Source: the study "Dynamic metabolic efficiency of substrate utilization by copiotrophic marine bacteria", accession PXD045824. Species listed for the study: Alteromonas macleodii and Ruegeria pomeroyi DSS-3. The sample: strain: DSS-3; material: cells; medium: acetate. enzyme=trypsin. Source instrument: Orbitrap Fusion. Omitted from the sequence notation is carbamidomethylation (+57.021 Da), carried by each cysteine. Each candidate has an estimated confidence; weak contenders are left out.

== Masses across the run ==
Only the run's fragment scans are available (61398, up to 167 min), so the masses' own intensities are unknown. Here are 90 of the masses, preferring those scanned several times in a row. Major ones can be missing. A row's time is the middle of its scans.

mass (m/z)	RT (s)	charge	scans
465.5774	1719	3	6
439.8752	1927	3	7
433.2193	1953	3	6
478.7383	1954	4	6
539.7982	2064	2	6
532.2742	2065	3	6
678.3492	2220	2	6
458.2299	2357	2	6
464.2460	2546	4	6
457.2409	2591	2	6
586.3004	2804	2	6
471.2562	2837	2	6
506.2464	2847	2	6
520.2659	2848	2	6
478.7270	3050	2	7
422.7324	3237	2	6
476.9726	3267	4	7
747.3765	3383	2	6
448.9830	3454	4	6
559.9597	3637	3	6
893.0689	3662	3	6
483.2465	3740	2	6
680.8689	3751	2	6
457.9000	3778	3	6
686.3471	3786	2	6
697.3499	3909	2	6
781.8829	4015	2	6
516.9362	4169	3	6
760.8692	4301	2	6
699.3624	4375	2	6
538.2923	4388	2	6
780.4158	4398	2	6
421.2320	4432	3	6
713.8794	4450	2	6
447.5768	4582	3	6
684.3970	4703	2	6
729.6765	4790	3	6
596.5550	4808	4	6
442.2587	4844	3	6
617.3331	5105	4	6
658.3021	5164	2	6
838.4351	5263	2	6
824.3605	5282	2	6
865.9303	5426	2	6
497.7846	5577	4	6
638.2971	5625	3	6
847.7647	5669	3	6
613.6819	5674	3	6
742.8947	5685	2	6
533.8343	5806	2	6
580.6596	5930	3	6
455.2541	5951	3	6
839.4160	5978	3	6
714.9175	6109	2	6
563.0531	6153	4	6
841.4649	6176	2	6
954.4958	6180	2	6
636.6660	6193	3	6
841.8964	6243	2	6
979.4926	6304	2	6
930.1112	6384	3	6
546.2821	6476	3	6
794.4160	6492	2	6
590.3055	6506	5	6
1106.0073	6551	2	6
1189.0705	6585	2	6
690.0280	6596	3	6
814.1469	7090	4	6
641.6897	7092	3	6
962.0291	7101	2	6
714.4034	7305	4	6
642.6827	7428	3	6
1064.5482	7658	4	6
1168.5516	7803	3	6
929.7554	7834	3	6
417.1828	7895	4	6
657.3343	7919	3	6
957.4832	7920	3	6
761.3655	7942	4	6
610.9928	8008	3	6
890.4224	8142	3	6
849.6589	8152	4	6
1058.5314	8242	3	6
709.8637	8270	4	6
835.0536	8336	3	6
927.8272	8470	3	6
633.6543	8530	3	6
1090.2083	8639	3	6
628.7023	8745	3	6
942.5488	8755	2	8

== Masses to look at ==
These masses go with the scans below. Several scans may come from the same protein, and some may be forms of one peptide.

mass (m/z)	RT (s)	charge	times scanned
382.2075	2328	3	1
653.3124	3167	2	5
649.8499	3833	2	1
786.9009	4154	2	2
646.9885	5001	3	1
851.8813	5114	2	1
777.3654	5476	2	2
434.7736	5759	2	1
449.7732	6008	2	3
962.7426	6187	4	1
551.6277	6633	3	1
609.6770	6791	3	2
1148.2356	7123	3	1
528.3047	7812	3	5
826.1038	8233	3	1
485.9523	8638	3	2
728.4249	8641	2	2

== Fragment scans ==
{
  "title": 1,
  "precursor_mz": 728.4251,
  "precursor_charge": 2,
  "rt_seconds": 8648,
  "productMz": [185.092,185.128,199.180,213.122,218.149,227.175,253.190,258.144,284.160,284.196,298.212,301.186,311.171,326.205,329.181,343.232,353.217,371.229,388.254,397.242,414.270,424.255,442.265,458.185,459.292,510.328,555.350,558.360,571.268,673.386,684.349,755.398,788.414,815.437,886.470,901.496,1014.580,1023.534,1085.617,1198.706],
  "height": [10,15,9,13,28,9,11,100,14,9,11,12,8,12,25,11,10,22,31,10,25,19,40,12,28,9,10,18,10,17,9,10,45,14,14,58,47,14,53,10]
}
Interpreted peaks: 218.15 y2+ +AK; 388.25 y4+ +GI; 459.29 y5+ +A; 558.36 y6+ +V; 673.39 y7+ +D; 788.41 y8+ +D; 901.50 y9+ +L; 1014.58 y10+ +L; 1085.62 y11+ +A; 1198.71 y12+ +L; 258.14 b3+ +SGL; 371.23 b4+ +L; 442.27 b5+ +A; 555.35 b6+ +L; 353.22 b4-H2O+; 424.26 b5-H2O+; 343.23 a4+; 414.27 a5+; 185.13 LA internal; 199.18 LL-CO internal; 227.18 LL internal; 284.20 GLL internal; 298.21 LLA internal
Interpretation: SGLLALLDDVAGIAK - 0.99

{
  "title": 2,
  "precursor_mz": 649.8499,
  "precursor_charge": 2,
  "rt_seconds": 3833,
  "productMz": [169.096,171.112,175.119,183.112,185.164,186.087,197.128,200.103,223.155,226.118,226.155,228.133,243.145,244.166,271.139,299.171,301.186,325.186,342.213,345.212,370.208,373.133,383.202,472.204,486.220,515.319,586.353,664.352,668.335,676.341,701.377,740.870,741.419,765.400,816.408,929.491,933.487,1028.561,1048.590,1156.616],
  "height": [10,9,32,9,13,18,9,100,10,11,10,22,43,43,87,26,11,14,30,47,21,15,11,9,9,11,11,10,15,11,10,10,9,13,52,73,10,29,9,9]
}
Interpreted peaks: 244.17 y2+ +PK; 345.21 y3+ +T; 515.32 y5+ +AV; 586.35 y6+ +A; 701.38 y7+ +D; 816.41 y8+ +D; 929.49 y9+ +I; 1028.56 y10+ +V; 1156.62 y12+ +GA; 200.10 b3+ +AAG; 271.14 b4+ +A; 370.21 b5+ +V; 226.16 y2-H2O+; 243.15 a4+; 342.21 a5+; 171.11 AV internal; 228.13 GAV internal; 299.17 AGAV internal; 373.13 DDAA internal
Interpretation: AAGAVIDDAAVTPK - 0.99

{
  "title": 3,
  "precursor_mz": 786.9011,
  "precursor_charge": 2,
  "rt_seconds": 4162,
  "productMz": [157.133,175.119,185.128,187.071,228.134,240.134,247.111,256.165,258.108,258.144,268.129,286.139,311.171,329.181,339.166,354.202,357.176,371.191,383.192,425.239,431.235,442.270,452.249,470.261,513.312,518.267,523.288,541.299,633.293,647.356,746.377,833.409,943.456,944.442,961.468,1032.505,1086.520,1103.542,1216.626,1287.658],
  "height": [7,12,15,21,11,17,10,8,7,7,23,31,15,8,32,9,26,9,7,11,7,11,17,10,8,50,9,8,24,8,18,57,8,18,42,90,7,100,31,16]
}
Interpreted peaks: 175.12 y1+ +R; 431.24 y4+ +GQA; 518.27 y5+ +S; 633.29 y6+ +D; 746.38 y7+ +I; 833.41 y8+ +S; 961.47 y9+ +Q; 1032.51 y10+ +A; 1103.54 y11+ +A; 1216.63 y12+ +L; 1287.66 y13+ +A; 187.07 b2+ +EG; 286.14 b3+ +V; 357.18 b4+ +A; 470.26 b5+ +L; 541.30 b6+ +A; 943.46 y9-H2O+; 944.44 y9-NH3+; 1086.52 y11-NH3+; 268.13 b3-H2O+; 339.17 b4-H2O+; 452.25 b5-H2O+; 523.29 b6-H2O+; 258.14 a3+; 329.18 a4+; 157.13 AL-CO internal; 185.13 AL internal; 228.13 GVA internal; 256.17 ALA internal
Interpretation: EGVALAAQSIDSGQAR - 0.99

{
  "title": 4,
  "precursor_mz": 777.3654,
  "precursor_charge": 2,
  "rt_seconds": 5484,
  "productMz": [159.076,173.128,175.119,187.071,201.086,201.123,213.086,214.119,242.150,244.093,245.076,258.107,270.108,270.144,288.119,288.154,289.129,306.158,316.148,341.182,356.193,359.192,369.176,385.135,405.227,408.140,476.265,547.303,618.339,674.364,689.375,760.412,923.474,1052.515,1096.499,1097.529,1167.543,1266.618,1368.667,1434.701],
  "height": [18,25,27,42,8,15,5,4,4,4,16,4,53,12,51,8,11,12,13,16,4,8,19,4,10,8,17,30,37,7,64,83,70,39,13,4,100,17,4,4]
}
Interpreted peaks: 175.12 y1+ +R; 306.16 y2+ +M; 405.23 y3+ +V; 476.27 y4+ +A; 547.30 y5+ +A; 618.34 y6+ +A; 689.38 y7+ +A; 760.41 y8+ +A; 923.47 y9+ +Y; 1052.52 y10+ +E; 1167.54 y11+ +D; 1266.62 y12+ +V; 187.07 b2+ +GE; 288.12 b3+ +T; 270.11 b3-H2O+; 369.18 b4-H2O+; 159.08 a2+; 173.13 TV-CO internal; 201.12 TV internal; 214.12 AAA internal; 242.15 AAV internal; 245.08 DE internal; 316.15 TVD internal; 408.14 DEY internal
Interpretation: GETVDEYAAAAAVMR - 0.99

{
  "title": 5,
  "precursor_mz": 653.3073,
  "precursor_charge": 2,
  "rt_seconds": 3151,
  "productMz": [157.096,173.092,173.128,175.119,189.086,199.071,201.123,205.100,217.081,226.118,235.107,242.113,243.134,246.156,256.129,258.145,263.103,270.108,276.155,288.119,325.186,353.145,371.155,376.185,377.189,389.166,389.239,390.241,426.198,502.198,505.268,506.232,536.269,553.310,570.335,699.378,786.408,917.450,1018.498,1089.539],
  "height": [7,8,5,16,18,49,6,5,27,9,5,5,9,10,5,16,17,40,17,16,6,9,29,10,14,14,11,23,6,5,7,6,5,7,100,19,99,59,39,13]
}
Interpreted peaks: 175.12 y1+ +R; 246.16 y2+ +A; 570.34 y5+ +PQV; 699.38 y6+ +E; 786.41 y7+ +S; 917.45 y8+ +M; 1018.50 y9+ +T; 1089.54 y10+ +A; 217.08 b2+ +DT; 288.12 b3+ +A; 389.17 b4+ +T; 553.31 y5-NH3+; 536.27 y10-H2O++; 199.07 b2-H2O+; 270.11 b3-H2O+; 371.16 b4-H2O+; 502.20 b5-H2O+; 189.09 a2+; 173.09 TA internal; 226.12 PQ internal; 325.19 PQV internal
Interpretation: DTATMSEPQVAR - 0.99

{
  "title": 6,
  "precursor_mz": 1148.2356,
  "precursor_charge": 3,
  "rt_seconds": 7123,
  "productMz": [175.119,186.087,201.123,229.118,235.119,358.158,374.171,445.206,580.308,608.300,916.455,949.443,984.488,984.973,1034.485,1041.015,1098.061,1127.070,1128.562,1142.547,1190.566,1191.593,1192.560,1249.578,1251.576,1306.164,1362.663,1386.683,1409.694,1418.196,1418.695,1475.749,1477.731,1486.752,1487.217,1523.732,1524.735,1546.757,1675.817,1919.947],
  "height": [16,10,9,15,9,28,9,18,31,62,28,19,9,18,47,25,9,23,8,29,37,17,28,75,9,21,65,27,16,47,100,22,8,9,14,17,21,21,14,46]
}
Interpreted peaks: 175.12 y1+ +R; 1034.49 y9+; 1192.56 y11+ +GT; 1249.58 y12+ +G; 1362.66 y13+ +I; 1475.75 y14+ +I; 1546.76 y15+ +A; 1675.82 y16+ +E; 1919.95 y18+ +PF; 1127.07 y21++ +PVH; 1418.20 y27++; 1486.75 y28++ +H; 229.12 b2+ +EV; 358.16 b3+ +E; 608.30 b5+ +LH; 949.44 b8+ +PED; 1190.57 b11+ +AGL; 1386.68 b13+ +PV; 1523.73 b14+ +H; 984.49 b18++; 1041.02 b19++ +I; 1409.69 y27-NH3++; 1477.73 y28-H2O++; 201.12 a2+; 580.31 a5+; 1142.55 precursor-NH3+++; 186.09 NA internal; 235.12 HP internal; 374.17 PFE internal; 445.21 PFEA internal; 1418.70 y27++ 13C; 1524.74 b14+ 13C
Interpretation: EVELHPEDAGLPVHPFEAIIGGTPEENATAFR - 0.98

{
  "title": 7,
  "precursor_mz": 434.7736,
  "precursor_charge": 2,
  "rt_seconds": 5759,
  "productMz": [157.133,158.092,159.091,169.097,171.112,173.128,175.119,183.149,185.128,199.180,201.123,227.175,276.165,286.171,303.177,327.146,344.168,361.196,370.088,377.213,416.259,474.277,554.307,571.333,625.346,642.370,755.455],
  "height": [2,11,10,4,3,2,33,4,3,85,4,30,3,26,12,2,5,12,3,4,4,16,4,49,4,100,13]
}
Interpreted peaks: 175.12 y1+ +R; 361.20 y2+ +W; 474.28 y3+ +L; 571.33 y4+ +P; 286.17 y4++; 642.37 y5+ +A; 755.46 y6+ +I; 227.18 b2+ +LI; 158.09 y1-NH3+; 344.17 y2-NH3+; 554.31 y4-NH3+; 625.35 y5-NH3+; 199.18 a2+; 157.13 IA-CO internal; 169.10 AP internal; 185.13 IA internal; 159.09 Imm-W
Interpretation: LIAPLWR - 0.99

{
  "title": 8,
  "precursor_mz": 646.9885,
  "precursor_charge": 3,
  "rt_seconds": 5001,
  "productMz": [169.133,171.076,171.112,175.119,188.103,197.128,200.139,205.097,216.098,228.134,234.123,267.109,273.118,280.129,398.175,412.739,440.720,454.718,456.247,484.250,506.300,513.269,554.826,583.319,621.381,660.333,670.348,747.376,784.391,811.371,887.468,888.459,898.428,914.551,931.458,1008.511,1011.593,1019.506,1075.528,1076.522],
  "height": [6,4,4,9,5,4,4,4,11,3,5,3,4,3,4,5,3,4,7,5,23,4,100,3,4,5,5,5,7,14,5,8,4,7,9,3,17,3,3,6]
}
Interpreted peaks: no assignments
Interpretation: no peptide assigned
Some peaks fit a peptide that may have been co-isolated: GGM[Oxidation]EHLGLPVFNSVHEAK/3 at m/z 646.66, with 484.25 y4+; 583.32 y5+; 670.35 y6+; 784.39 y7+; 811.37 b8+; 931.46 y8+

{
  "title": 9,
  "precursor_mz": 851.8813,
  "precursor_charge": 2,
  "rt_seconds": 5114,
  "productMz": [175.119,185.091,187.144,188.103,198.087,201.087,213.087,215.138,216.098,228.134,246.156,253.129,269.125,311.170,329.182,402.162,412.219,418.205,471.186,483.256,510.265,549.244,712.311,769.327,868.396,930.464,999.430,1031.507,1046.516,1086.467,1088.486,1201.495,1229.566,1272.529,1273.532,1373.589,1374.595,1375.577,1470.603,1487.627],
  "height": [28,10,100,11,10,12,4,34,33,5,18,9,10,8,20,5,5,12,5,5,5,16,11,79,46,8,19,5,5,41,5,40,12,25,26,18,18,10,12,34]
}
Interpreted peaks: 175.12 y1+ +R; 418.21 y3+ +NE; 549.24 y4+ +M; 712.31 y5+ +Y; 769.33 y6+ +G; 868.40 y7+ +V; 999.43 y8+ +M; 1086.47 y9+ +S; 1201.50 y10+ +D; 1272.53 y11+ +A; 1373.59 y12+ +T; 1487.63 y13+ +N; 215.14 b2+ +TI; 329.18 b3+ +N; 1470.60 y13-NH3+; 311.17 b3-H2O+; 412.22 b4-H2O+; 483.26 b5-H2O+; 187.14 a2+; 188.10 NT-CO internal; 198.09 NT-H2O internal; 216.10 NT internal; 228.13 IN internal; 402.16 NTAD internal; 1273.53 y11+ 13C; 1374.60 y12+ 13C
Interpretation: TINTADSMVGYMNER selected as M+1 - 0.99

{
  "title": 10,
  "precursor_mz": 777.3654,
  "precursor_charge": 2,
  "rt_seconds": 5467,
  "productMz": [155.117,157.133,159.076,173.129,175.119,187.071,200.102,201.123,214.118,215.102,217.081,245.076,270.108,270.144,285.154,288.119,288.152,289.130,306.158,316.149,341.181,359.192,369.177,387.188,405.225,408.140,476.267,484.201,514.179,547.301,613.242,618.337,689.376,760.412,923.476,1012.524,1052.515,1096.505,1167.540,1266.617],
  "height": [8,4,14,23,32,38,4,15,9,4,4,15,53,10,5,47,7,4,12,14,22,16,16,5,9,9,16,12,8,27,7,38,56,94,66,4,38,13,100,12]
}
The same precursor as scan 4 and at about the same time. Shared peaks include that scan's y5+, y6+, y7+, y8+, y9+, y10+, y11+ and y12+.
Interpreted peaks: 175.12 y1+ +R; 306.16 y2+ +M; 405.23 y3+ +V; 476.27 y4+ +A; 547.30 y5+ +A; 618.34 y6+ +A; 689.38 y7+ +A; 760.41 y8+ +A; 923.48 y9+ +Y; 1052.52 y10+ +E; 1167.54 y11+ +D; 1266.62 y12+ +V; 187.07 b2+ +GE; 288.12 b3+ +T; 387.19 b4+ +V; 289.13 y2-NH3+; 270.11 b3-H2O+; 369.18 b4-H2O+; 484.20 b5-H2O+; 613.24 b6-H2O+; 159.08 a2+; 359.19 a4+; 173.13 TV-CO internal; 201.12 TV internal; 214.12 AAA internal; 215.10 VD internal; 217.08 DE-CO internal; 245.08 DE internal; 285.15 AAAA internal; 316.15 TVD internal; 408.14 DEY internal
Interpretation: GETVDEYAAAAAVMR - 0.99

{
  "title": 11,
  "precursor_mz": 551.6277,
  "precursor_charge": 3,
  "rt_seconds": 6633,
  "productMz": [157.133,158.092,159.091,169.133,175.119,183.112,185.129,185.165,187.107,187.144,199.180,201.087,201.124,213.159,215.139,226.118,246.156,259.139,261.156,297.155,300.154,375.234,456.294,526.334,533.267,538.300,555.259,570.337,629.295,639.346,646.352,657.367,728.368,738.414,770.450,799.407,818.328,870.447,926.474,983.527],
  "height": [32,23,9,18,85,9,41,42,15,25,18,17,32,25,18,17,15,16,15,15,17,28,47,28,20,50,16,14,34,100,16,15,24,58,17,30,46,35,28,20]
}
Interpreted peaks: 175.12 y1+ +R; 375.23 y3+ +VT; 538.30 y4+ +Y; 639.35 y5+ +T; 738.41 y6+ +V; 926.47 y8+ +GM; 213.16 b2+ +VL; 158.09 y1-NH3+; 259.14 y2-NH3+; 185.17 a2+; 157.13 LA-CO internal; 183.11 VT-H2O internal; 185.13 LA internal; 187.11 SV internal; 201.09 AE internal; 201.12 VT internal; 300.15 VAE internal
Interpretation: VLAGSVAEGMVTYVTR - 0.90

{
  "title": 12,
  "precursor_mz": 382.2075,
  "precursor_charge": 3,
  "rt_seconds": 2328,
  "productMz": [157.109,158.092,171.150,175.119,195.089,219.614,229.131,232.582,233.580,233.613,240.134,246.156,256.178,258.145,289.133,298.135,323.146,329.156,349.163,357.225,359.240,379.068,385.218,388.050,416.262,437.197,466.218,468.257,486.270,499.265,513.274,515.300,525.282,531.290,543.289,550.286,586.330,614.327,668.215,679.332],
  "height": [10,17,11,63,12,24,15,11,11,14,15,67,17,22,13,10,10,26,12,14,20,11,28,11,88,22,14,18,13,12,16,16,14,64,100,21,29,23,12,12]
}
Interpreted peaks: 175.12 y1+ +R; 246.16 y2+ +A; 359.24 y3+ +L; 416.26 y4+ +G; 531.29 y5+ +D; 256.18 b2+ +RV; 385.22 b3+ +E; 486.27 b4+ +T; 543.29 b5+ +G; 614.33 b6+ +A; 157.11 y1-H2O+; 158.09 y1-NH3+; 229.13 y2-NH3+; 513.27 y5-H2O+; 468.26 b4-H2O+; 525.28 b5-H2O+; 357.23 a3+; 586.33 a6+
Interpretation: RVETGADGLAR - 0.99

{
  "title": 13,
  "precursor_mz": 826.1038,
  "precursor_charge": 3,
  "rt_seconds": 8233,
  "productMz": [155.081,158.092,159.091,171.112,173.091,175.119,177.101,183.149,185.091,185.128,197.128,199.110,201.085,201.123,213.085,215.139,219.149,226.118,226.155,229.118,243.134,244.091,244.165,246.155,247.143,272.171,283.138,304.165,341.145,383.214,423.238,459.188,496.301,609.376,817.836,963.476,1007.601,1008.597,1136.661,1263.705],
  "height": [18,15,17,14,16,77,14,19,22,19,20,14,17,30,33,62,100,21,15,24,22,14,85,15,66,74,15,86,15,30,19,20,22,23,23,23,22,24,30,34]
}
Interpreted peaks: 175.12 y1+ +R; 246.16 y2+ +A; 383.21 y3+ +H; 496.30 y4+ +I; 609.38 y5+ +L; 1007.60 y9+; 1263.71 y11+ +QQ; 247.14 b2+ +VF; 304.17 b3+ +G; 158.09 y1-NH3+; 219.15 a2+; 1008.60 y9+ 13C
Interpretation: VFGFPDYTTALQQGDLLLIHAR selected as M+1 - 0.90

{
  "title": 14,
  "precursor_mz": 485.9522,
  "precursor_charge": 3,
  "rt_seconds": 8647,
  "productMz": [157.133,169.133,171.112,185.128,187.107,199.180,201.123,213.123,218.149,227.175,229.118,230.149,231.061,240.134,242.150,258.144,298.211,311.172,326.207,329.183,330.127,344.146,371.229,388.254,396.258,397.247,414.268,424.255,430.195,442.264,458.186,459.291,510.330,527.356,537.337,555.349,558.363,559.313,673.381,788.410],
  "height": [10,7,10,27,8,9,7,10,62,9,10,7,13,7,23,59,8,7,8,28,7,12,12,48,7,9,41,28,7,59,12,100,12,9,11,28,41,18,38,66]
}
The same neutral mass as scan 1, at another charge and at about the same time. Shared peaks include that scan's b5+, b6+, y2+, y4+, y5+, y6+, y7+ and y8+.
Interpreted peaks: 218.15 y2+ +AK; 388.25 y4+ +GI; 459.29 y5+ +A; 230.15 y5++; 558.36 y6+ +V; 673.38 y7+ +D; 788.41 y8+ +D; 258.14 b3+ +SGL; 371.23 b4+ +L; 442.26 b5+ +A; 555.35 b6+ +L; 201.12 y2-NH3+; 240.13 b3-H2O+; 424.26 b5-H2O+; 537.34 b6-H2O+; 414.27 a5+; 527.36 a6+; 157.13 LA-CO internal; 171.11 GL internal; 185.13 LA internal; 199.18 LL-CO internal; 227.18 LL internal; 229.12 LD internal; 231.06 DD internal; 242.15 AGI internal; 298.21 LLA internal; 330.13 DDV internal; 344.15 LDD internal
Interpretation: SGLLALLDDVAGIAK - 0.99

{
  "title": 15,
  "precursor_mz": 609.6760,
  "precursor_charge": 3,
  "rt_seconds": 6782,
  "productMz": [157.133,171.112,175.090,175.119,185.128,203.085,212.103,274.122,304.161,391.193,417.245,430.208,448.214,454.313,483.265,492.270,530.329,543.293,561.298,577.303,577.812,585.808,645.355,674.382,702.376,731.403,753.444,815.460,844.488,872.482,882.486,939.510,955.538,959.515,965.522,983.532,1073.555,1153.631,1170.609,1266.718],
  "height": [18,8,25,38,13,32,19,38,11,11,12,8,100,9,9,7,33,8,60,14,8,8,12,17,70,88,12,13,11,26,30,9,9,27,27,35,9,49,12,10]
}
Interpreted peaks: 175.12 y1+ +R; 304.16 y2+ +E; 391.19 y3+ +S; 448.21 y4+ +G; 561.30 y5+ +L; 674.38 y6+ +L; 731.40 y7+ +G; 844.49 y8+ +L; 185.13 b2+ +AL; 454.31 b4+ +IR; 753.44 b7+ +PMA; 882.49 b8+ +E; 983.53 b9+ +T; 492.27 b9++; 1153.63 b11+ +LG; 1266.72 b12+ +L; 430.21 y4-H2O+; 543.29 y5-H2O+; 965.52 b9-H2O+; 483.27 b9-H2O++; 157.13 a2+; 955.54 a9+; 171.11 LG internal
Interpretation: ALIRPMAETLGLLGSER - 0.99
Likely interfering peptide: MAALGVNPNSGLGDLLER/3 at m/z 609.65, with 203.09 b2+; 274.12 b3+; 417.25 y3+; 530.33 y4+; 645.36 y5+; 702.38 y6+; 815.46 y7+; 872.48 y8+; 959.52 y9+; 1073.56 y10+; 1170.61 y11+

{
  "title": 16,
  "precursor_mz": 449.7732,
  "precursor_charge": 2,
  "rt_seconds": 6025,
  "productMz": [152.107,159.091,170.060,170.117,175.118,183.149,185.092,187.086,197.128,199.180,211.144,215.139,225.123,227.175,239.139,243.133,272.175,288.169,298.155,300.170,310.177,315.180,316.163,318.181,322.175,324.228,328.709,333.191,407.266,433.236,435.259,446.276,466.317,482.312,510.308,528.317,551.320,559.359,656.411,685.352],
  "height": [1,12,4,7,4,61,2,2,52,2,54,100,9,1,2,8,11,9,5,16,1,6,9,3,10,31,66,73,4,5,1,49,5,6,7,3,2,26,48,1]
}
Interpreted peaks: 333.19 y2+ +WK; 446.28 y3+ +I; 559.36 y4+ +I; 656.41 y5+ +P; 328.71 y5++; 243.13 b2+ +EL; 315.18 y2-H2O+; 316.16 y2-NH3+; 225.12 b2-H2O+; 322.18 b3-H2O+; 435.26 b4-H2O+; 215.14 a2+; 183.15 LP-CO internal; 199.18 II-CO internal; 211.14 LP internal; 227.18 II internal; 272.18 IW-CO internal; 300.17 IW internal; 324.23 LPI internal; 510.31 PIIW internal; 159.09 Imm-W
Interpretation: ELPIIWK - 0.98

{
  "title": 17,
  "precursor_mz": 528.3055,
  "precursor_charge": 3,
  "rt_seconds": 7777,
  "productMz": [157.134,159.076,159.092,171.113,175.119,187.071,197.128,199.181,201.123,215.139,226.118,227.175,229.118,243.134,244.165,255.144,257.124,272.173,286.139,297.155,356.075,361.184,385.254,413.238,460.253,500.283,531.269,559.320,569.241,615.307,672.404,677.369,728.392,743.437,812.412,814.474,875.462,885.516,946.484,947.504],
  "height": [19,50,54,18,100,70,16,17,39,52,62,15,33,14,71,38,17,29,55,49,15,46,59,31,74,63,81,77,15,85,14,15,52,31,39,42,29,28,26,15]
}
Interpreted peaks: 175.12 y1+ +R; 361.18 y3+ +AD; 460.25 y4+ +V; 559.32 y5+ +V; 672.40 y6+ +L; 743.44 y7+ +A; 814.47 y8+ +A; 885.52 y9+ +A; 187.07 b2+ +DA; 286.14 b3+ +V; 159.08 a2+; 257.12 NAA internal
Interpretation: DAVLLNAAAALVVADR selected as M+1 - 0.99

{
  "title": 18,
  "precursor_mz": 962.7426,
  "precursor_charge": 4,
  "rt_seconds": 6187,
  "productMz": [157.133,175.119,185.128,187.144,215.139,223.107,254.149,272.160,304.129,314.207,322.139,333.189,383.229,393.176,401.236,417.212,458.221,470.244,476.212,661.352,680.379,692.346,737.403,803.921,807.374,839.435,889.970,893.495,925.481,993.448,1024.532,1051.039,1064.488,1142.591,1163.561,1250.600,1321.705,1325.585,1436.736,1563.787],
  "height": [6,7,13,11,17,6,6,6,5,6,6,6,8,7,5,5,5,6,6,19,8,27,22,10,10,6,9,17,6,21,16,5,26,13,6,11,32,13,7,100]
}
Interpreted peaks: no assignments
Interpretation: unidentified

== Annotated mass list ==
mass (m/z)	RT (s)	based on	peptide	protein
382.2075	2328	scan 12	RVETGADGLAR	DUF1499 domain-containing protein (Q5LQM5)
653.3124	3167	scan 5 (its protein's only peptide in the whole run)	DTATMSEPQVAR	cobD (rests on one peptide)
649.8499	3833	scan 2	AAGAVIDDAAVTPK	Tetracycline resistance protein (Q5LRD2)
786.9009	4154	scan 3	EGVALAAQSIDSGQAR	trpD
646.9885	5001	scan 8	unknown	-
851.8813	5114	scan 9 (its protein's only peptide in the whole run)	TINTADSMVGYMNER selected as M+1	cobD (rests on one peptide)
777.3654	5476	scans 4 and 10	GETVDEYAAAAAVMR	trpD
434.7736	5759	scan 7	LIAPLWR	Tetracycline resistance protein (Q5LRD2)
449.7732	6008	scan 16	ELPIIWK	Tetracycline resistance protein (Q5LRD2)
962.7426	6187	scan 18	unknown	-
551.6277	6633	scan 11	VLAGSVAEGMVTYVTR	DUF1499 domain-containing protein (Q5LQM5)
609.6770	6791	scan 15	ALIRPMAETLGLLGSER	trpD
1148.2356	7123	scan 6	EVELHPEDAGLPVHPFEAIIGGTPEENATAFR	trpD
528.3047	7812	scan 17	DAVLLNAAAALVVADR selected as M+1	trpD
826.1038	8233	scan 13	VFGFPDYTTALQQGDLLLIHAR selected as M+1	DUF1499 domain-containing protein (Q5LQM5)
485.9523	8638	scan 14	SGLLALLDDVAGIAK	Tetracycline resistance protein (Q5LRD2)
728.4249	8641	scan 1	SGLLALLDDVAGIAK	Tetracycline resistance protein (Q5LRD2)

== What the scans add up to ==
- Scans 1, 2, 7, 14 and 16: 4 peptides of Tetracycline resistance protein (SPO2197, Q5LRD2). These scans cover residues 2-16, 36-49, 59-65 and 308-314 of its 326 residues.
- Scans 3, 4, 6, 10, 15 and 17: 5 peptides of Anthranilate phosphoribosyltransferase (trpD, Q5LRH8). These scans cover residues 50-64, 199-215, 246-277, 289-304 and 310-325 of its 339 residues.
- Scans 5 and 9: 2 peptides of Cobalamin biosynthesis protein CobD (cobD, Q5LNI0). These scans cover residues 123-134 and 168-182 of its 306 residues.
- Scans 11, 12 and 13: 3 peptides of DUF1499 domain-containing protein (SPO2463, Q5LQM5). These scans cover residues 48-58, 71-86 and 89-110 of its 134 residues.